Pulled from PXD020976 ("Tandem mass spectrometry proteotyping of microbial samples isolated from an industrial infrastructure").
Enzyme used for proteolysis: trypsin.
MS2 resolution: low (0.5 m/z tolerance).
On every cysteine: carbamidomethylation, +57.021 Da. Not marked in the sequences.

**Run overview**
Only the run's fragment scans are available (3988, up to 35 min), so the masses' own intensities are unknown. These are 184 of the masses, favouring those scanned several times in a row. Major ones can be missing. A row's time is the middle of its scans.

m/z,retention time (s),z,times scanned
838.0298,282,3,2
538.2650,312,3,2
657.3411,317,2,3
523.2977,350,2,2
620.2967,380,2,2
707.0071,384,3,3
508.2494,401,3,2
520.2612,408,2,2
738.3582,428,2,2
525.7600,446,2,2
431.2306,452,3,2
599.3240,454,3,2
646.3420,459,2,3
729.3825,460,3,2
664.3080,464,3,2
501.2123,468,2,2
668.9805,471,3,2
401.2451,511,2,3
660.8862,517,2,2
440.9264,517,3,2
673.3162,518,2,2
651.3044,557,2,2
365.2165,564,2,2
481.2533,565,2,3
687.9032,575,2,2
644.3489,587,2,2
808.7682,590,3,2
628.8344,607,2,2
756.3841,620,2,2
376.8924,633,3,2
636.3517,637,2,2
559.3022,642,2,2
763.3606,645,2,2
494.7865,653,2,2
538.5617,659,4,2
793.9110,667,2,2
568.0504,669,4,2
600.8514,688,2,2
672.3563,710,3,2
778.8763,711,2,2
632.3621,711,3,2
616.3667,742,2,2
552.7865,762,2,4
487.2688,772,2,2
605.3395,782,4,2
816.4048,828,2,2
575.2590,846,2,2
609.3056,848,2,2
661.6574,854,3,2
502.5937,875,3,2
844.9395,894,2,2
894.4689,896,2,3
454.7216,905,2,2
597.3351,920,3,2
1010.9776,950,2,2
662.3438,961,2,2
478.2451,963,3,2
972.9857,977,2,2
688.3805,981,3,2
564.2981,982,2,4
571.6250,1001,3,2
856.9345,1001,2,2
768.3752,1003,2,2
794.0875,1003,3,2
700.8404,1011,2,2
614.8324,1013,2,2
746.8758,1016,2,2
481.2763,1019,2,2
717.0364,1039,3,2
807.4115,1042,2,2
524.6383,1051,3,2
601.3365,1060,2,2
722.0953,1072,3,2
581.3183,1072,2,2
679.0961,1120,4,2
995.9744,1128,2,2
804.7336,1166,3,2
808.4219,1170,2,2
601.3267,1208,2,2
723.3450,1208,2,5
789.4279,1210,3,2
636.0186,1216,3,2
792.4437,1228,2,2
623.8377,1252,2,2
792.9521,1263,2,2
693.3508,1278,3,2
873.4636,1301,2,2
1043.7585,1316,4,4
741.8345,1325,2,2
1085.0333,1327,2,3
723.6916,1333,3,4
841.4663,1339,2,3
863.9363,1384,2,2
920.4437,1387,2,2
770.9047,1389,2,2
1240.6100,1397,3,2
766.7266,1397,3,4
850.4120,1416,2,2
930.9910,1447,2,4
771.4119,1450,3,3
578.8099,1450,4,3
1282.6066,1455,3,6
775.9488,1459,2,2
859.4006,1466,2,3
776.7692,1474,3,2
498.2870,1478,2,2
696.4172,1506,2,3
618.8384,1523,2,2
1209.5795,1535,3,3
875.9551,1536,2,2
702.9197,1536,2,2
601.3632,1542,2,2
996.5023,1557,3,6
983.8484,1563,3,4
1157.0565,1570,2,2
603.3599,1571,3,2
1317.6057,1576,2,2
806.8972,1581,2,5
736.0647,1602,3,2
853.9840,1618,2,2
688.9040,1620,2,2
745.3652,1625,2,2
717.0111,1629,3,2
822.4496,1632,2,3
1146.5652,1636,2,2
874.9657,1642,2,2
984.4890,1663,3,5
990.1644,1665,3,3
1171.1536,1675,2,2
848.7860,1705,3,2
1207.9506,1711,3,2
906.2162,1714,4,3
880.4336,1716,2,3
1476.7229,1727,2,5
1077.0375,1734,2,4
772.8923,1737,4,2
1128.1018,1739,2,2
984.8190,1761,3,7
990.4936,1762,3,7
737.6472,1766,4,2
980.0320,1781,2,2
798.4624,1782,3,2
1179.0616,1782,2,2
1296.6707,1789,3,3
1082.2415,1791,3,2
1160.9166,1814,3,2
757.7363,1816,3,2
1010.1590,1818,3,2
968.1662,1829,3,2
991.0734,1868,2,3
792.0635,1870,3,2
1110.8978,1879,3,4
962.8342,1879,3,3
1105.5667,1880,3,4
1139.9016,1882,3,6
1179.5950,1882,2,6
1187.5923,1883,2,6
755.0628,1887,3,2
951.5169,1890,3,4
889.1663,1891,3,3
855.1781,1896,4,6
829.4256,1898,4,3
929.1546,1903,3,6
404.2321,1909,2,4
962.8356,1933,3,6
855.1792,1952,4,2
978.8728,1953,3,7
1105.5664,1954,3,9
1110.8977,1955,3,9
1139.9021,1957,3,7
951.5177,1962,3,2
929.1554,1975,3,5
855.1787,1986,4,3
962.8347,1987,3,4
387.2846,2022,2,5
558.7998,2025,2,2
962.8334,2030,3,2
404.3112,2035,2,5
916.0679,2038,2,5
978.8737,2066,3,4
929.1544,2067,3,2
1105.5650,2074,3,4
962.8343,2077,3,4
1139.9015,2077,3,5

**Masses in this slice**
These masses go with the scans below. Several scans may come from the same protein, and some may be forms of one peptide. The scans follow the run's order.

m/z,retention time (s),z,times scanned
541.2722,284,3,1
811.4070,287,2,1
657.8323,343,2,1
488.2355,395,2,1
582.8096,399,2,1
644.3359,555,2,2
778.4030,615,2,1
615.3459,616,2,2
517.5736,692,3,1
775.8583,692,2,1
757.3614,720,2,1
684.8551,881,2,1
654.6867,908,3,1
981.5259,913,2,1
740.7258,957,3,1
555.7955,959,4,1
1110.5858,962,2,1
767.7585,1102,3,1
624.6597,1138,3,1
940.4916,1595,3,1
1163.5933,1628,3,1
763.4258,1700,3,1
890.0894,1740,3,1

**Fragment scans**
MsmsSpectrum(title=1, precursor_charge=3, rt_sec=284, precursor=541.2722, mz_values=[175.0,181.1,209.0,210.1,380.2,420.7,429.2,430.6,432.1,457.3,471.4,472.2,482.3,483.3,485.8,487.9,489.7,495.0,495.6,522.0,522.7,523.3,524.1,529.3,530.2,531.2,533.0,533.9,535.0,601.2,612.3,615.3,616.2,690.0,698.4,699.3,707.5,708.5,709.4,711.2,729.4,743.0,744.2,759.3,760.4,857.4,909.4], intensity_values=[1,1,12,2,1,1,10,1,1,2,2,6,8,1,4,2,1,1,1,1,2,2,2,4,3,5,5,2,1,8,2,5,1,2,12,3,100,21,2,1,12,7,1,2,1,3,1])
Call: HAPSPSANTGSASPGKR (0.99)
Protein: Poly(A) polymerase I (pcnB, A0AAW4Q6U6, Ralstonia pickettii)
Marked peaks:
707.5,y_15²⁺
209.0,b_2
698.4,y_15-H2O²⁺
743.0,y_16²⁺
457.3,y_4
759.3,y_8
760.4,y_8 iso1

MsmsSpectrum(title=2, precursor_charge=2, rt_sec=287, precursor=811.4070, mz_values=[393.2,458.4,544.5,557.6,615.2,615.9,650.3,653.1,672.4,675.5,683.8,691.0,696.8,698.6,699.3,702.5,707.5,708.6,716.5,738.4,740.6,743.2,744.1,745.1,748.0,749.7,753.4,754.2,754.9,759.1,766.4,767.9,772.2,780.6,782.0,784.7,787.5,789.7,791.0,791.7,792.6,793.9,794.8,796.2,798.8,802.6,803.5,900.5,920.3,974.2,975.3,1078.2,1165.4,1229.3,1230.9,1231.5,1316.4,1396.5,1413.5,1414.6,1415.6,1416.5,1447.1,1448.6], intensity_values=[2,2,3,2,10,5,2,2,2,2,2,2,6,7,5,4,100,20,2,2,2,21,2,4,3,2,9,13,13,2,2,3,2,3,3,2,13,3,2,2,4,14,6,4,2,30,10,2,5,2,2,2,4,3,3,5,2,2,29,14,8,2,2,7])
Call: HAPSPSANTGSASPGKR (0.99)
Protein: Poly(A) polymerase I (pcnB, A0AAW4Q6U6, Ralstonia pickettii)
Marked peaks:
707.5,y_15²⁺
802.6,p-H2O²⁺
1413.5,y_15
743.2,y_16²⁺
1414.6,y_15 iso1
615.2,y_6
920.3,b_10
702.5,y_7
745.1,b_8-NH3
1165.4,b_13
393.2,b_4

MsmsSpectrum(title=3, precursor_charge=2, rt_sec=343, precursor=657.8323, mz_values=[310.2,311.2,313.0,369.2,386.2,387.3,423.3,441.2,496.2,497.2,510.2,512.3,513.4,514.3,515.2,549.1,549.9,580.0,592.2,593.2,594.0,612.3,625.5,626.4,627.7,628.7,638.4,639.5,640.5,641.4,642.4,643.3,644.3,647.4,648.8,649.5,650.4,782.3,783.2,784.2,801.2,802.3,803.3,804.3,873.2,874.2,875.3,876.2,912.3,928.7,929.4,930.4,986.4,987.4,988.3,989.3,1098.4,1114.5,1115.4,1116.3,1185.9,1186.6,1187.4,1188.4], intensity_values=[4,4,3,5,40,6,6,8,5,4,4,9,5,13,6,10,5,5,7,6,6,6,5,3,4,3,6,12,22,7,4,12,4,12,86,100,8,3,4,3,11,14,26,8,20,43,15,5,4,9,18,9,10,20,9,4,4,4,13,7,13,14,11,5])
Call: RDQDPAFVPNR (0.25)
Protein: CASC3/Barentsz domain-containing protein (LEL_08427, A0A168DI45, Akanthomyces lecanii), if the peptide is right
Marked peaks:
648.8,p-H2O²⁺
386.2,y_3
929.4,b_8
930.4,b_8 iso1
387.3,y_3 iso1
612.3,b_5
369.2,y_3-NH3
580.0,y_10²⁺
912.3,b_8-NH3

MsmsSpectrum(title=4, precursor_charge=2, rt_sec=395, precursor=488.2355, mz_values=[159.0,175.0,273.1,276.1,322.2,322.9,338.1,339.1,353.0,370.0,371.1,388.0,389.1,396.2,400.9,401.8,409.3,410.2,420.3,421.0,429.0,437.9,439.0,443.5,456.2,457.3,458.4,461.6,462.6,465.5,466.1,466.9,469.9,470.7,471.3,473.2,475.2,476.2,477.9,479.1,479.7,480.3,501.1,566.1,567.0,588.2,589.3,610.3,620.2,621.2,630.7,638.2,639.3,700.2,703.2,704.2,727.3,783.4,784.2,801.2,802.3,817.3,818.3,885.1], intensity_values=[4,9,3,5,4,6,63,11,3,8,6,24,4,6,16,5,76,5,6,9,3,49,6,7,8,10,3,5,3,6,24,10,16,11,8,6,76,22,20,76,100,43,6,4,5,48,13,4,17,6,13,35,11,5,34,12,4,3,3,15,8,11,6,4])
Call: TGNDLHYR (0.99)
Protein: Citrate synthase (prpC, A0A2P4RE38, Ralstonia pickettii)
Marked peaks:
409.3,y_6²⁺
475.2,y_3
479.1,p-H2O²⁺
338.1,y_2
437.9,y_7²⁺
588.2,y_4
638.2,b_6
703.2,y_5
388.0,b_4
476.2,y_3 iso1
620.2,b_6-H2O
801.2,b_7
589.3,y_4 iso1
704.2,y_5 iso1
817.3,y_6
639.3,b_6 iso1
175.0,y_1
370.0,b_4-H2O
802.3,b_7 iso1
501.1,b_5
818.3,y_6 iso1
159.0,b_2
389.1,b_4 iso1
273.1,b_3
784.2,b_7-NH3

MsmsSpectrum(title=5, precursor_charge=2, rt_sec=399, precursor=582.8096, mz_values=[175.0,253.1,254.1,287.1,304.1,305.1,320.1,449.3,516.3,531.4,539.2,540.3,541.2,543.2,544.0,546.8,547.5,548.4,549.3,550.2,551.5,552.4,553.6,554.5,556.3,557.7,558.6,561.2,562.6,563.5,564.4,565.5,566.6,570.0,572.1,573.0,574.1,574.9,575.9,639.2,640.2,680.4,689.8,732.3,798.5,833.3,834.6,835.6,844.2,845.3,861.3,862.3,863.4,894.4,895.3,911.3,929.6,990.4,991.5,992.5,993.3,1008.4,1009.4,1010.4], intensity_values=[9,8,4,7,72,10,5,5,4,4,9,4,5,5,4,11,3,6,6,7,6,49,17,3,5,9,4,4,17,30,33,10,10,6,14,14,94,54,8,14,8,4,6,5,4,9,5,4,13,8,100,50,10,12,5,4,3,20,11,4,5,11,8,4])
Call: RPNPVPAEER (0.95)
Protein: Branched-chain-amino-acid aminotransferase (C0Q88_14105, A0A2N4TTJ0, Ralstonia pickettii)
Marked peaks:
861.3,b_8
574.1,p-H2O²⁺
304.1,y_2
862.3,b_8 iso1
564.4,b_5
990.4,b_9
894.4,y_8-NH3
1008.4,y_9
991.5,b_9 iso1
565.5,b_5 iso1
175.0,y_1
1009.4,y_9 iso1
287.1,y_2-NH3
732.3,b_7
895.3,y_8-NH3 iso1
911.3,y_8
254.1,b_2

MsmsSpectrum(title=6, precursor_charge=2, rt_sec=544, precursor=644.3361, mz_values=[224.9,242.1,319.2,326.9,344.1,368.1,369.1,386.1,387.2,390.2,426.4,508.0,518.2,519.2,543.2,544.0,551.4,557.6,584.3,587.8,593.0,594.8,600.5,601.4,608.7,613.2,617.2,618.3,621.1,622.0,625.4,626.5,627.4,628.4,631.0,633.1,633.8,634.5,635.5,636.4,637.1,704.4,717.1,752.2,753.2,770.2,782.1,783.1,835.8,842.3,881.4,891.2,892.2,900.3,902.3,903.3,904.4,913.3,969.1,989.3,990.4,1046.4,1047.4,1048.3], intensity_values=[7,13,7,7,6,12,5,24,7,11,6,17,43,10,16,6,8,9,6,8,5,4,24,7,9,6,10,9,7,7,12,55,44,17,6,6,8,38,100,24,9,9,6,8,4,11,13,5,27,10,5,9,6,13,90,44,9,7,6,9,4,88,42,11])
Call: LQGSPTSVGAAGSR (0.99)
Protein: Type IV pilus biogenesis and competence protein PilQ (gspD, A0A2P4RFJ3, Ralstonia pickettii)
Marked peaks:
635.5,p-H2O²⁺
902.3,y_10
1046.4,y_12
903.3,y_10 iso1
518.2,y_6
1047.4,y_12 iso1
386.1,b_4
242.1,b_2
368.1,b_4-H2O
770.2,b_8
390.2,y_4
519.2,y_6 iso1
617.2,y_7
989.3,y_11
704.4,y_8
587.8,y_13²⁺
752.2,b_8-H2O
224.9,b_2-NH3
319.2,y_3
387.2,b_4 iso1
584.3,b_6
881.4,b_10-NH3
990.4,y_11 iso1

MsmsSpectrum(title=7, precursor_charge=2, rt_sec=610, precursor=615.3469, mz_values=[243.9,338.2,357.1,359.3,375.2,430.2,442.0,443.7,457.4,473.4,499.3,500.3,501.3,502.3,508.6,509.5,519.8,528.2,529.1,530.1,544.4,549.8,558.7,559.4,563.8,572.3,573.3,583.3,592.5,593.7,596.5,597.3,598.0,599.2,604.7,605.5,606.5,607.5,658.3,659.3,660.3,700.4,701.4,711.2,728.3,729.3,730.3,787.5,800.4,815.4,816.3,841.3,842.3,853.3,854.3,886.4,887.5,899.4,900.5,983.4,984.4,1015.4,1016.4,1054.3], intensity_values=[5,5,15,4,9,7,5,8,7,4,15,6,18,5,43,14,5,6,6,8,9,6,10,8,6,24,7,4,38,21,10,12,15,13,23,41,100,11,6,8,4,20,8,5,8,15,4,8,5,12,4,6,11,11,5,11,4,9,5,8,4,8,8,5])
Call: LTEADKAAALAR (0.99)
Protein: 3-hydroxybutyryl-CoA dehydrogenase (GJQ57_06225, A0A7X2HKS2, Ralstonia pickettii)
Marked peaks:
606.5,p-H2O²⁺
508.6,y_10²⁺
572.3,y_6
700.4,y_7
501.3,y_5
499.3,y_10-H2O²⁺
729.3,b_7
815.4,y_8
886.4,y_9
853.3,b_9-H2O
558.7,y_11²⁺
530.1,b_5
443.7,y_9²⁺
430.2,y_4
573.3,y_6 iso1
658.3,b_6
800.4,b_8
730.3,b_7 iso1
887.5,y_9 iso1
816.3,y_8 iso1

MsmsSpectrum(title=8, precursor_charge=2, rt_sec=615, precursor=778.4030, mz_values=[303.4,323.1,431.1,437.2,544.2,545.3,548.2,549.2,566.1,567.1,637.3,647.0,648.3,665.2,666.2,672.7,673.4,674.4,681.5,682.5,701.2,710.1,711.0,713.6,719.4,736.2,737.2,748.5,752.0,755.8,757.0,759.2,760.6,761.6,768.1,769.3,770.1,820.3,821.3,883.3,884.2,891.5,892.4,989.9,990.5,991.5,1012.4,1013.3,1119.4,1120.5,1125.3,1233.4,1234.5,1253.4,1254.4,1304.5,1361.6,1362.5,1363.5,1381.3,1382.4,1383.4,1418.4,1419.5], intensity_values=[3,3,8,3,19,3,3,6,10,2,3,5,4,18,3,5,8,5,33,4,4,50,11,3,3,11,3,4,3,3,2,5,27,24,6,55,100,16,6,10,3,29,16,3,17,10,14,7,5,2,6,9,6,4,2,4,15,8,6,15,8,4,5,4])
Call: HGGANEVAFEIQKR (0.99)
Protein: Citrate synthase (prpC, A0A2P4RE38, Ralstonia pickettii)
Marked peaks:
770.1,p-NH3²⁺
769.3,p-H2O²⁺
710.1,y_13²⁺
681.5,y_12²⁺
891.5,y_7
544.2,y_4
665.2,b_7
990.5,y_8
892.4,y_7 iso1
820.3,y_6
1361.6,y_12
1012.4,b_10
736.2,b_8
566.1,b_6
883.3,b_9
991.5,y_8 iso1
1233.4,y_10
1362.5,y_12 iso1
673.4,y_5
431.1,y_3
1013.3,b_10 iso1
1125.3,b_11
821.3,y_6 iso1
1234.5,y_10 iso1
549.2,b_6-NH3
1119.4,y_9
1253.4,b_12
1304.5,y_11
545.3,y_4 iso1
666.2,b_7 iso1
737.2,b_8 iso1
548.2,b_6-H2O
323.1,b_4
884.2,b_9 iso1
1120.5,y_9 iso1
1254.4,b_12 iso1
567.1,b_6 iso1

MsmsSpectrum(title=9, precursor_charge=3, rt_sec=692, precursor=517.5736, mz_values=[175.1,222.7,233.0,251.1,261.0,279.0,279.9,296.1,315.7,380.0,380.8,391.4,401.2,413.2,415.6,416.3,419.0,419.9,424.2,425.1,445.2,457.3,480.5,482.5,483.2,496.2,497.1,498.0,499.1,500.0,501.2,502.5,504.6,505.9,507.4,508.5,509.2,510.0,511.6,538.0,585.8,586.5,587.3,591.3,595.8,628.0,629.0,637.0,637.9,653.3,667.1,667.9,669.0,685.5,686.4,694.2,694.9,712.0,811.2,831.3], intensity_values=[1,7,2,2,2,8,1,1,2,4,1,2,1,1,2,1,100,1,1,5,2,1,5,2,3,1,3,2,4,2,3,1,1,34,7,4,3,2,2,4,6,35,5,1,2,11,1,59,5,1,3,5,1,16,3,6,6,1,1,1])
Call: YDTPDEAEADIRR (0.99)
Protein: Citrate synthase (prpC, A0A2P4RE38, Ralstonia pickettii)
Marked peaks:
419.0,y_11-H2O³⁺
637.0,y_11²⁺
586.5,y_10²⁺
685.5,y_12-H2O²⁺
628.0,y_11-H2O²⁺
279.0,b_2
222.7,y_3²⁺
480.5,y_8²⁺
538.0,y_9²⁺
251.1,a_2

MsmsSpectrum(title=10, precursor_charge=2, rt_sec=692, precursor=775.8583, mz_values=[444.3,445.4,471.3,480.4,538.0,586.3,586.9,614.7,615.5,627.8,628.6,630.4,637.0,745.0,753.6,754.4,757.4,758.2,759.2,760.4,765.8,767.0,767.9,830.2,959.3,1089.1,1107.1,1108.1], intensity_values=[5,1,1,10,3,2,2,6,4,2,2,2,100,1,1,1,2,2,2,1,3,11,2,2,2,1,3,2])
The same neutral mass as scan 9, at another charge and at about the same time. Shared peaks include scan 9's y_8²⁺, y_9²⁺, y_10²⁺ and y_11²⁺.
Call: YDTPDEAEADIRR (0.99)
Protein: Citrate synthase (prpC, A0A2P4RE38, Ralstonia pickettii)
Marked peaks:
637.0,y_11²⁺
767.0,p-H2O²⁺
480.4,y_8²⁺
444.3,y_3
1107.1,b_10
538.0,y_9²⁺
586.3,y_10²⁺
959.3,y_8
627.8,y_11-H2O²⁺
1108.1,b_10 iso1
445.4,y_3 iso1

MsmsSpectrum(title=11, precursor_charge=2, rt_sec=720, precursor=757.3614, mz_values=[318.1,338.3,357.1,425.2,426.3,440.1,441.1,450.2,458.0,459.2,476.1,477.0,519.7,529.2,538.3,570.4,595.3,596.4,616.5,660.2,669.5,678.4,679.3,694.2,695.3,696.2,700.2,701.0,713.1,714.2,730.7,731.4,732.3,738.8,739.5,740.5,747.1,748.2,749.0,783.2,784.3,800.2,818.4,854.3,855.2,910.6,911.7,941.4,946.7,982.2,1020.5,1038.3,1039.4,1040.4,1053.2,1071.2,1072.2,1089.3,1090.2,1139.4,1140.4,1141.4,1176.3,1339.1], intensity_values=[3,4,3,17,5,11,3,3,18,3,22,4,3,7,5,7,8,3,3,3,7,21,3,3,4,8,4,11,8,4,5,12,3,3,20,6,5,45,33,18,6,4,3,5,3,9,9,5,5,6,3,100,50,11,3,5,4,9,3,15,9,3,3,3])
Call: SASETPSASTGLSYR (0.99)
Protein: Phosphoribosylformylglycinamidine cyclo-ligase (purM, A0A7X2HM99, Ralstonia pickettii)
Marked peaks:
1038.3,y_10
1039.4,y_10 iso1
748.2,p-H2O²⁺
476.1,b_5
678.4,y_13²⁺
783.2,y_7
458.0,b_5-H2O
425.2,y_3
1139.4,y_11
731.4,b_8
1089.3,b_12
1140.4,y_11 iso1
595.3,y_5
713.1,b_8-H2O
696.2,y_6
570.4,y_11²⁺
784.3,y_7 iso1
941.4,y_9
426.3,y_3 iso1
538.3,y_4
854.3,y_8
714.2,b_8-H2O iso1
800.2,b_9-H2O
338.3,y_2
477.0,b_5 iso1
519.7,y_10²⁺
1020.5,y_10-H2O
660.2,b_7
1176.3,b_13
732.3,b_8 iso1
1090.2,b_12 iso1
596.4,y_5 iso1
855.2,y_8 iso1
818.4,b_9
357.1,b_4-H2O

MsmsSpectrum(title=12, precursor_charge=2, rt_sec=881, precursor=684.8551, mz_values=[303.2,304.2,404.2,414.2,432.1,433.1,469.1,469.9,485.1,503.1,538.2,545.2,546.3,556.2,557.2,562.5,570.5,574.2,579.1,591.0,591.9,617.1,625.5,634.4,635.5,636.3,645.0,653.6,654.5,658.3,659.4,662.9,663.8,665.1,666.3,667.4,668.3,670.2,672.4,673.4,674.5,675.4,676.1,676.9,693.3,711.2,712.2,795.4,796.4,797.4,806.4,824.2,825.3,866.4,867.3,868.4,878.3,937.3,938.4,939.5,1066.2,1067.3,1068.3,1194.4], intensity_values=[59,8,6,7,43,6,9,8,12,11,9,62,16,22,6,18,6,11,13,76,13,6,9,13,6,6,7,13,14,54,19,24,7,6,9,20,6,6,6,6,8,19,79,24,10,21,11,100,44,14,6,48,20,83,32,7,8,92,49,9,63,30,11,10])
Call: TSGWAAHIIEQR (0.99)
Protein: Citrate synthase (prpC, A0A2P4RE38, Ralstonia pickettii)
Marked peaks:
795.4,y_6
937.3,y_8 or b_9
866.4,y_7
676.1,p-H2O²⁺
591.0,y_10²⁺
545.2,y_4
303.2,y_2
658.3,y_5
824.2,b_8
796.4,y_6 iso1
432.1,y_3 or b_4
867.3,y_7 iso1
556.2,b_6-H2O
711.2,b_7
825.3,b_8 iso1
659.4,y_5 iso1
562.5,y_9²⁺
546.3,y_4 iso1
634.4,y_11²⁺
485.1,b_5-H2O
503.1,b_5
712.2,b_7 iso1
574.2,b_6
1194.4,b_11
693.3,b_7-H2O
469.1,y_8²⁺ or b_9²⁺
404.2,a_4
557.2,b_6-H2O iso1
806.4,b_8-H2O

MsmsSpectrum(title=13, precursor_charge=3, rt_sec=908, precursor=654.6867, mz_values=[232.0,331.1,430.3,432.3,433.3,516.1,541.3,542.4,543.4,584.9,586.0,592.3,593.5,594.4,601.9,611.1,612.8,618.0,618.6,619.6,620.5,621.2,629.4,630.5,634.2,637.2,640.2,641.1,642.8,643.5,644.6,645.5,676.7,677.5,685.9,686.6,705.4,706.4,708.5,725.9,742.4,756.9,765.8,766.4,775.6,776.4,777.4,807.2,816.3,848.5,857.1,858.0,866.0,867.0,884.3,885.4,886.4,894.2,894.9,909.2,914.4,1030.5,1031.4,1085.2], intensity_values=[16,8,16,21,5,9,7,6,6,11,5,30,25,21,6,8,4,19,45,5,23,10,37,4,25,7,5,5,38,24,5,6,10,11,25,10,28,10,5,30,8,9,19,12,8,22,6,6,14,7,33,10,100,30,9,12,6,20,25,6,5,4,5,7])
Call: KSVALSGVTAGNTALCTVGR (0.99)
Protein: Citrate synthase (prpC, A0A2P4RE38, Ralstonia pickettii)
Marked peaks:
866.0,b_18²⁺
629.4,b_14²⁺
857.1,b_18-H2O²⁺
592.3,y_5
705.4,y_6
894.9,b_19²⁺
685.9,b_15²⁺
643.5,b_7
620.5,b_14-H2O²⁺
776.4,y_7
432.3,y_4
765.8,b_16²⁺
232.0,y_2
885.4,b_19-H2O²⁺
584.9,b_13-H2O²⁺
706.4,y_6 iso1
756.9,b_16-H2O²⁺
742.4,b_8
331.1,y_3
611.1,y_12²⁺
601.9,y_12-H2O²⁺
777.4,y_7 iso1
914.4,b_10
433.3,y_4 iso1
644.6,b_7 iso1
1030.5,y_10-H2O

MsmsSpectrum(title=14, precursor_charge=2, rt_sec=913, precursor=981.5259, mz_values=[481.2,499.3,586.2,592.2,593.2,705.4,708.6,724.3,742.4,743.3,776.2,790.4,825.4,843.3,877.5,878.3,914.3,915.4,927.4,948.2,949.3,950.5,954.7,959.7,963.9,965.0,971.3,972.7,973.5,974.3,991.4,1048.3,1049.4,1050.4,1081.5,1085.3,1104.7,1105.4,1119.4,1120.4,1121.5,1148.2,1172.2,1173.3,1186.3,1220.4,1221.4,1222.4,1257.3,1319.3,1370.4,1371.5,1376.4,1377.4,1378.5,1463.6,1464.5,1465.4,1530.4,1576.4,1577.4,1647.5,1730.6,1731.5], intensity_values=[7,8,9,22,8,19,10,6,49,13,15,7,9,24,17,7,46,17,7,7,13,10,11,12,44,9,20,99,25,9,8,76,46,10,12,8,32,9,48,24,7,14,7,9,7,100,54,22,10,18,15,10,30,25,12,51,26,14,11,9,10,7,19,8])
Same neutral mass as scan 13, in a different charge state and at about the same time. The peaks in common include scan 13's b_8, b_10, y_5, y_6 and y_7.
Call: KSVALSGVTAGNTALCTVGR (0.99)
Protein: Citrate synthase (prpC, A0A2P4RE38, Ralstonia pickettii)
Marked peaks:
1220.4,y_12
972.7,p-H2O²⁺
1048.3,y_10
1221.4,y_12 iso1
1463.6,y_15
742.4,b_8
1119.4,y_11
914.3,b_10
1049.4,y_10 iso1
1376.4,y_14
1464.5,y_15 iso1
1377.4,y_14 iso1
1120.4,y_11 iso1
843.3,b_9
592.2,y_5
971.3,b_11
705.4,y_6
1730.6,b_18
1319.3,y_13
915.4,b_10 iso1
877.5,y_8
776.2,y_7
1370.4,b_15
743.3,b_8 iso1
1530.4,b_16
1257.3,b_14
1371.5,b_15 iso1
1577.4,y_16 iso1
825.4,b_9-H2O
586.2,b_6
974.3,y_9-NH3
1576.4,y_16
1731.5,b_18 iso1
593.2,y_5 iso1
1085.3,b_12
499.3,b_5
991.4,y_9
481.2,b_5-H2O
1647.5,y_17
878.3,y_8 iso1
1186.3,b_13
724.3,b_8-H2O

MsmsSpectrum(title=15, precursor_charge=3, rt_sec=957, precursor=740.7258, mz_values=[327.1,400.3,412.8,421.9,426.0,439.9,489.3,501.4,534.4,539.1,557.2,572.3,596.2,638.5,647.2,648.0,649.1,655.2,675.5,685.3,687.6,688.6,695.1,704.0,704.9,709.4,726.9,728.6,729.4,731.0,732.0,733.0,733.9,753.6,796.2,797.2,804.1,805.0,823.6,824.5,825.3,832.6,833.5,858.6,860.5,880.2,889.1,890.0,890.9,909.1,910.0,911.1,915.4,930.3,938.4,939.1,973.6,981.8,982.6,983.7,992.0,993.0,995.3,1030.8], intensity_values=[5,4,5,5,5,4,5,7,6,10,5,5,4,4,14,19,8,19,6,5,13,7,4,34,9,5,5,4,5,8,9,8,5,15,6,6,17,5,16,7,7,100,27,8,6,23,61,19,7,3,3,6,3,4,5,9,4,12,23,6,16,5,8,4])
Call: TGVSVLGTVLPEKDDHATPGAR (0.99)
Protein: Citrate synthase (prpC, A0A2P4RE38, Ralstonia pickettii)
Marked peaks:
832.6,y_16²⁺
889.1,y_17²⁺
704.0,y_13²⁺
880.2,y_17-H2O²⁺
655.2,y_19³⁺
804.1,y_15²⁺
823.6,y_16-H2O²⁺
753.6,y_14²⁺
647.2,y_12²⁺
501.4,y_5
860.5,b_17²⁺
911.1,b_18²⁺
709.4,y_7
572.3,y_6
400.3,y_4

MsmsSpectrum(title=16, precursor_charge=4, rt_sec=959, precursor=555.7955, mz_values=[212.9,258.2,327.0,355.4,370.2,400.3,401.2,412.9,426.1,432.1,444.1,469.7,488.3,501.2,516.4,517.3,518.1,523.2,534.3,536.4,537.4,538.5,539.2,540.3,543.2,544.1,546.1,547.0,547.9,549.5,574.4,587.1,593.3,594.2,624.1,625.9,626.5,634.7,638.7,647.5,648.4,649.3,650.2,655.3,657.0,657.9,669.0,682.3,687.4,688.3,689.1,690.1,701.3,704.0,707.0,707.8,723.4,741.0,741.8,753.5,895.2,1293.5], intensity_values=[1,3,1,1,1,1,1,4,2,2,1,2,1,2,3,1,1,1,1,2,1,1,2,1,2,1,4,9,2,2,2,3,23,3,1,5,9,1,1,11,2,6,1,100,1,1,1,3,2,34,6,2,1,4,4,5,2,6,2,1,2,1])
The same neutral mass as scan 15, in a different charge state and at about the same time. Shared peaks include scan 15's y_12²⁺, y_13²⁺ and y_19³⁺.
Call: TGVSVLGTVLPEKDDHATPGAR (0.99)
Protein: Citrate synthase (prpC, A0A2P4RE38, Ralstonia pickettii)
Marked peaks:
655.3,y_19³⁺
688.3,y_20³⁺
593.3,y_17³⁺
647.5,y_12²⁺
412.9,y_8²⁺
704.0,y_13²⁺
258.2,b_3
536.4,y_15³⁺
539.2,b_6-H2O
469.7,y_13³⁺
432.1,y_12³⁺

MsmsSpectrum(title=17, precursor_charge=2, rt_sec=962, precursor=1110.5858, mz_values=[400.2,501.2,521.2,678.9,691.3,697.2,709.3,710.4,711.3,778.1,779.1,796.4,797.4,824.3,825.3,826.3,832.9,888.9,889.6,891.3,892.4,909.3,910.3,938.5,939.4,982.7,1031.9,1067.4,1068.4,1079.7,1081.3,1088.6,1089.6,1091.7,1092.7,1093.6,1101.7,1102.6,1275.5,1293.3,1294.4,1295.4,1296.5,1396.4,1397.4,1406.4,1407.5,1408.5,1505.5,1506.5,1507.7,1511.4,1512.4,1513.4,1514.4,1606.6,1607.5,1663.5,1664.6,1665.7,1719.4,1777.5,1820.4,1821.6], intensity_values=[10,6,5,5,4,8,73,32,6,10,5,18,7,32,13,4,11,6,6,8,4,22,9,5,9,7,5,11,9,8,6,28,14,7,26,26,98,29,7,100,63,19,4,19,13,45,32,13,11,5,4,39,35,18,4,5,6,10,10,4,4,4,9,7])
Same neutral mass as scan 15, at another charge and at about the same time. The peaks in common include scan 15's y_4, y_5, y_7 and y_17²⁺.
Call: TGVSVLGTVLPEKDDHATPGAR (0.99)
Protein: Citrate synthase (prpC, A0A2P4RE38, Ralstonia pickettii)
Marked peaks:
1293.3,y_12
1101.7,p-H2O²⁺
709.3,y_7
1294.4,y_12 iso1
1406.4,y_13
1511.4,b_15
1512.4,b_15 iso1
824.3,y_8
710.4,y_7 iso1
1407.5,y_13 iso1
909.3,b_10-H2O
1396.4,b_14
796.4,b_9-H2O
825.3,y_8 iso1
1397.4,b_14 iso1
1505.5,y_14
1067.4,y_10
400.2,y_4
1663.5,y_16
1664.6,y_16 iso1
939.4,y_9
910.3,b_10-H2O iso1
1068.4,y_10 iso1
697.2,b_8-H2O
797.4,b_9-H2O iso1
1275.5,y_12-H2O
1607.5,y_15 iso1
888.9,y_17²⁺
501.2,y_5
1506.5,y_14 iso1
1606.6,y_15
938.5,y_18²⁺
691.3,y_7-H2O
1719.4,b_17

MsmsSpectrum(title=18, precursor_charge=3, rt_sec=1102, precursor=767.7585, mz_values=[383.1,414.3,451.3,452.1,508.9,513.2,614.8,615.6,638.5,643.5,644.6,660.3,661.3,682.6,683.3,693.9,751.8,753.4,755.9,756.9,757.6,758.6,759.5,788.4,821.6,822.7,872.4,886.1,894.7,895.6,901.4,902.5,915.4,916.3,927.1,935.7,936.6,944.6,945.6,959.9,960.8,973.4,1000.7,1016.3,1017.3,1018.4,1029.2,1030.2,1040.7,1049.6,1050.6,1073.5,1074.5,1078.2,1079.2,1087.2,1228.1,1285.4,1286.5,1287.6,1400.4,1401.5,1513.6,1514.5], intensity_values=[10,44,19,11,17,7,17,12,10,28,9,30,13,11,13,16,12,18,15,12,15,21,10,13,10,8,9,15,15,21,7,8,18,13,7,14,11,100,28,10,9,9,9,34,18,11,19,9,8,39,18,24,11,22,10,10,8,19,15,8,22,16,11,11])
Call: IIRPSANYTGPDDLKFVPIGK (0.99)
Protein: Citrate synthase (prpC, A0A2P4RE38, Ralstonia pickettii)
Marked peaks:
944.6,b_17²⁺
414.3,y_4
1049.6,b_19²⁺
1016.3,y_9 or b_9
660.3,y_6
643.5,y_12²⁺ or b_12²⁺
1073.5,b_10
1400.4,b_13
1078.2,b_20²⁺
1285.4,b_12 or y_12
451.3,y_8²⁺
915.4,b_8
508.9,b_9²⁺ or y_9²⁺
614.8,y_11²⁺
1401.5,b_13 iso1
693.9,y_13²⁺
757.6,b_14²⁺
894.7,b_16²⁺
788.4,y_7
916.3,b_8 iso1
661.3,y_6 iso1
1513.6,b_14
1074.5,b_10 iso1
1514.5,b_14 iso1
959.9,y_18²⁺
821.6,b_15²⁺
383.1,b_3
902.5,y_17-H2O²⁺
901.4,y_8
513.2,y_5

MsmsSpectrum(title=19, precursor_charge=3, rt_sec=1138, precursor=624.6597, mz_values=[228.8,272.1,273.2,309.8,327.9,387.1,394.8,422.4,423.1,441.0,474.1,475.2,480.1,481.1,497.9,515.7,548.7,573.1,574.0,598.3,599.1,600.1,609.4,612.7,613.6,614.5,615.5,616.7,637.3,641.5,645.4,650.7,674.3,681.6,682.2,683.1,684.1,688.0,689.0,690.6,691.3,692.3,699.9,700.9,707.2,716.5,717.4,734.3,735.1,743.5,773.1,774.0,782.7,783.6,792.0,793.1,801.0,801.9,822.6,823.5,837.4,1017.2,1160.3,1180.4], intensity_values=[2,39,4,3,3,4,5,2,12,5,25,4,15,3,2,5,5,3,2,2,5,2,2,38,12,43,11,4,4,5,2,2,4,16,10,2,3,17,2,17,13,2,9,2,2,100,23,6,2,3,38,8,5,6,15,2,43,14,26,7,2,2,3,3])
Call: EVVIGFGHPVYTVSDPR (0.99)
Protein: Citrate synthase (prpC, A0A2P4RE38, Ralstonia pickettii)
Marked peaks:
716.5,y_13²⁺
614.5,y_11²⁺
801.0,b_15²⁺
272.1,y_2
773.1,y_14²⁺
822.6,y_15²⁺
474.1,y_4
688.0,y_12²⁺
792.0,b_15-H2O²⁺
691.3,b_13-H2O²⁺ or b_13-NH3²⁺
423.1,b_4-H2O
699.9,b_13²⁺
387.1,y_3
475.2,y_4 iso1
674.3,y_6
743.5,b_14²⁺
837.4,y_7
645.4,b_6

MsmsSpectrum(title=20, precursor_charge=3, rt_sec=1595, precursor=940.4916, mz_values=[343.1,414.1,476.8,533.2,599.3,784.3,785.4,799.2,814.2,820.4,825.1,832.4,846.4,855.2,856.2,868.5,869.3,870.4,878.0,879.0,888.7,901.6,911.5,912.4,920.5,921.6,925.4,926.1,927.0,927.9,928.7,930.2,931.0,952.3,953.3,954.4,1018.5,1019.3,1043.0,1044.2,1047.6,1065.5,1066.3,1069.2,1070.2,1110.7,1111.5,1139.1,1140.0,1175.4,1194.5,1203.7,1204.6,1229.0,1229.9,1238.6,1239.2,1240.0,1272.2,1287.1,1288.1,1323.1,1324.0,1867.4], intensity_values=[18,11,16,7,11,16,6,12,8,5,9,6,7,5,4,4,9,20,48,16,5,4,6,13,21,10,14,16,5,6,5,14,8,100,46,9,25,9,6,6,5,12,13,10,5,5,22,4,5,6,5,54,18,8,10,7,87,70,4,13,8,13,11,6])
Call: AGLKPEQIEEVIMGCVLPAGQGQAPAR (0.90)
Protein: Acetyl-CoA C-acyltransferase (GJQ57_06400, A0A7X2L9T3, Ralstonia pickettii)
Marked peaks:
952.3,y_10
1239.2,b_24²⁺
1203.7,b_23²⁺
878.0,b_16²⁺
953.3,y_10 iso1
1018.5,b_19²⁺
1111.5,b_21²⁺
343.1,y_3
784.3,y_8
476.8,y_10²⁺
925.4,b_17-H2O²⁺
1323.1,b_26²⁺
1065.5,y_11
599.3,y_6
414.1,y_4
869.3,b_16-NH3²⁺ or b_16-H2O²⁺
533.2,y_11²⁺
785.4,y_8 iso1
927.9,y_18²⁺
855.2,y_9
820.4,b_8-NH3
1140.0,b_22²⁺
1194.5,b_11

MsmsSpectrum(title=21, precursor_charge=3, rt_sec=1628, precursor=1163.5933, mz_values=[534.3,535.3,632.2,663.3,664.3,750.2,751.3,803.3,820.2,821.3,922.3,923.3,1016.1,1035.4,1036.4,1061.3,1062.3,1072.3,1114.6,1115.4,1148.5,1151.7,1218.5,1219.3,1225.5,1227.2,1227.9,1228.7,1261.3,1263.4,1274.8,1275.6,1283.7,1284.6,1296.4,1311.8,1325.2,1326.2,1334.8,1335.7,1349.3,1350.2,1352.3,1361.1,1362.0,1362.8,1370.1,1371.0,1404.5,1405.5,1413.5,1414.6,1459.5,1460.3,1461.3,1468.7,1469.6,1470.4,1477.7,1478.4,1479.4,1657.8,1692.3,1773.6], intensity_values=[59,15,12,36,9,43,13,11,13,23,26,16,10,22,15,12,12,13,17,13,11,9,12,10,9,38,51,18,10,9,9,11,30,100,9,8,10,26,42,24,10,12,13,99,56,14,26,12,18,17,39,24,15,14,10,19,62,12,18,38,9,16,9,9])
Call: ASFGQNNTPTTGGIIQADPATNALIITASEPVYR (0.90)
Protein: Type IV pilus biogenesis and competence protein PilQ (gspD, A0A2P4RFJ3, Ralstonia pickettii)
Marked peaks:
1284.6,b_26²⁺
1361.1,b_28-H2O²⁺
534.3,y_4
1227.9,b_25²⁺
750.2,y_6
1334.8,b_27²⁺
1413.5,b_29²⁺
1478.4,b_30²⁺
663.3,y_5
922.3,y_8
1370.1,b_28²⁺
821.3,y_7
1035.4,y_9
1114.6,b_23²⁺
923.3,y_8 iso1
1657.8,b_33²⁺
535.3,y_4 iso1
1459.5,b_15
1036.4,y_9 iso1
1460.3,b_15 iso1
751.3,y_6 iso1
1072.3,y_20²⁺
820.2,b_8
1218.5,b_25-H2O²⁺
1148.5,y_10
803.3,y_7-H2O or b_8-NH3
664.3,y_5 iso1

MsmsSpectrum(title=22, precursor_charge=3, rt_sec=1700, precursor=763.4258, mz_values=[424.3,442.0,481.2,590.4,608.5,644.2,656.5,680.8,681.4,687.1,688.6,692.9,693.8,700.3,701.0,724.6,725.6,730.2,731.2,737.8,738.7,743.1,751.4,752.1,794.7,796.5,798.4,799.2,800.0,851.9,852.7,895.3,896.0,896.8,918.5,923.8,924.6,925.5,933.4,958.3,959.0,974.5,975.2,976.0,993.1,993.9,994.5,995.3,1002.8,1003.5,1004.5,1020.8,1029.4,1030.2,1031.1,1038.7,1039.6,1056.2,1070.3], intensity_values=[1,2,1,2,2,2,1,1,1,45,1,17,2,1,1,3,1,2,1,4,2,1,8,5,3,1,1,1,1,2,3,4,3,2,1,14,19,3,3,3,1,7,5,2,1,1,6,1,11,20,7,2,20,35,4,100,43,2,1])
Call: VIAGTGSDIYSAITGAIGALRGPK (0.90)
Protein: Citrate synthase (prpC, A0A2P4RE38, Ralstonia pickettii)
Marked peaks:
1038.7,y_22²⁺
1003.5,y_21²⁺
692.9,y_22³⁺
923.8,y_19²⁺
974.5,y_20²⁺
737.8,y_15²⁺
851.9,y_17²⁺

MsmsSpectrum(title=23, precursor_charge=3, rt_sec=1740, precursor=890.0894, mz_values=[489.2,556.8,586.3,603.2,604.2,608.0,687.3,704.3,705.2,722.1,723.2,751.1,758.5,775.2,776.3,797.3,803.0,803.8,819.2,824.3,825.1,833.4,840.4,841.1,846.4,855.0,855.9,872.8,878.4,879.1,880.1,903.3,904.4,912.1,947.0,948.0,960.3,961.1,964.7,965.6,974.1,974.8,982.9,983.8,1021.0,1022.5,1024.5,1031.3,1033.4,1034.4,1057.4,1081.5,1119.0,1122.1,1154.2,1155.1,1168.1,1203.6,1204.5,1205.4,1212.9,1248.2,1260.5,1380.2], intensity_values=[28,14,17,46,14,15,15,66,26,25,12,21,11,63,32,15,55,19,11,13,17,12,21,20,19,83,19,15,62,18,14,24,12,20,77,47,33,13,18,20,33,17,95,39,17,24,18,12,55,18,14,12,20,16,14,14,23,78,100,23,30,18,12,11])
Call: LMYEANPMAFLVEQAGGAATNGEQR (0.99)
Protein: Fructose-1,6-bisphosphatase class 1 (fbp, B2U8C4, Ralstonia pickettii)
Marked peaks:
982.9,b_19²⁺
855.0,b_15²⁺
704.3,y_6
775.2,y_7
1033.4,b_20²⁺
603.2,y_5
974.1,y_19²⁺
960.3,y_10
776.3,y_7 iso1
1212.9,y_23²⁺
489.2,y_4
705.2,y_6 iso1
722.1,b_6
903.3,y_9
751.1,y_15²⁺
912.1,b_17²⁺
1119.0,b_22²⁺
846.4,y_8
1024.5,b_20-H2O²⁺
608.0,b_5
604.2,y_5 iso1
961.1,y_10 iso1
824.3,y_16²⁺
723.2,b_6 iso1
1081.5,b_21-H2O²⁺
904.4,y_9 iso1
1031.3,y_11
819.2,b_7 or b_14²⁺

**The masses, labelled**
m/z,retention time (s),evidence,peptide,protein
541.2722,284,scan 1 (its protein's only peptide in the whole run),HAPSPSANTGSASPGKR,pcnB (rests on one peptide)
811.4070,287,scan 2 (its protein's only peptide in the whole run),HAPSPSANTGSASPGKR,pcnB (rests on one peptide)
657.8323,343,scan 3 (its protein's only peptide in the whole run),RDQDPAFVPNR (only a guess),"CASC3/Barentsz domain-containing protein (A0A168DI45), if the peptide is right (rests on one peptide)"
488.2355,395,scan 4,TGNDLHYR,prpC
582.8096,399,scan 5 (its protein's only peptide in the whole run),RPNPVPAEER,Branched-chain-amino-acid aminotransferase (A0A2N4TTJ0) (rests on one peptide)
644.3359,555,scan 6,LQGSPTSVGAAGSR,gspD
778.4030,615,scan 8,HGGANEVAFEIQKR,prpC
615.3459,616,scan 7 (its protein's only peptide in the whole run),LTEADKAAALAR,3-hydroxybutyryl-CoA dehydrogenase (A0A7X2HKS2) (rests on one peptide)
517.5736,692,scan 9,YDTPDEAEADIRR,prpC
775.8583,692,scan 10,YDTPDEAEADIRR,prpC
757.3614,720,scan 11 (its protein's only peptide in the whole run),SASETPSASTGLSYR,purM (rests on one peptide)
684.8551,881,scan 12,TSGWAAHIIEQR,prpC
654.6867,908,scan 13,KSVALSGVTAGNTALCTVGR,prpC
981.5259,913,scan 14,KSVALSGVTAGNTALCTVGR,prpC
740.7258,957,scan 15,TGVSVLGTVLPEKDDHATPGAR,prpC
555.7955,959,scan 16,TGVSVLGTVLPEKDDHATPGAR,prpC
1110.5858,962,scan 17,TGVSVLGTVLPEKDDHATPGAR,prpC
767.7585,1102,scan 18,IIRPSANYTGPDDLKFVPIGK,prpC
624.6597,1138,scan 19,EVVIGFGHPVYTVSDPR,prpC
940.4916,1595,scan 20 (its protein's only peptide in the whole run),AGLKPEQIEEVIMGCVLPAGQGQAPAR,Acetyl-CoA C-acyltransferase (A0A7X2L9T3) (rests on one peptide)
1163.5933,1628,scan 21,ASFGQNNTPTTGGIIQADPATNALIITASEPVYR,gspD
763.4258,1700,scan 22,VIAGTGSDIYSAITGAIGALRGPK,prpC
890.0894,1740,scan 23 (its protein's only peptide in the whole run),LMYEANPMAFLVEQAGGAATNGEQR,fbp (rests on one peptide)

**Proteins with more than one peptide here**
- Scans 4, 8, 9, 10, 12, 13, 14, 15, 16, 17, 18, 19 and 22: 9 peptides of Citrate synthase (prpC, A0A2P4RE38, Ralstonia pickettii). These scans cover residues 18-45, 112-133, 211-261, 267-283, 351-362 and 367-387 of its 389 residues.
- Scans 6 and 21: 2 peptides of Type IV pilus biogenesis and competence protein PilQ (gspD, A0A2P4RFJ3, Ralstonia pickettii). These scans cover residues 133-146 and 384-417 of its 803 residues.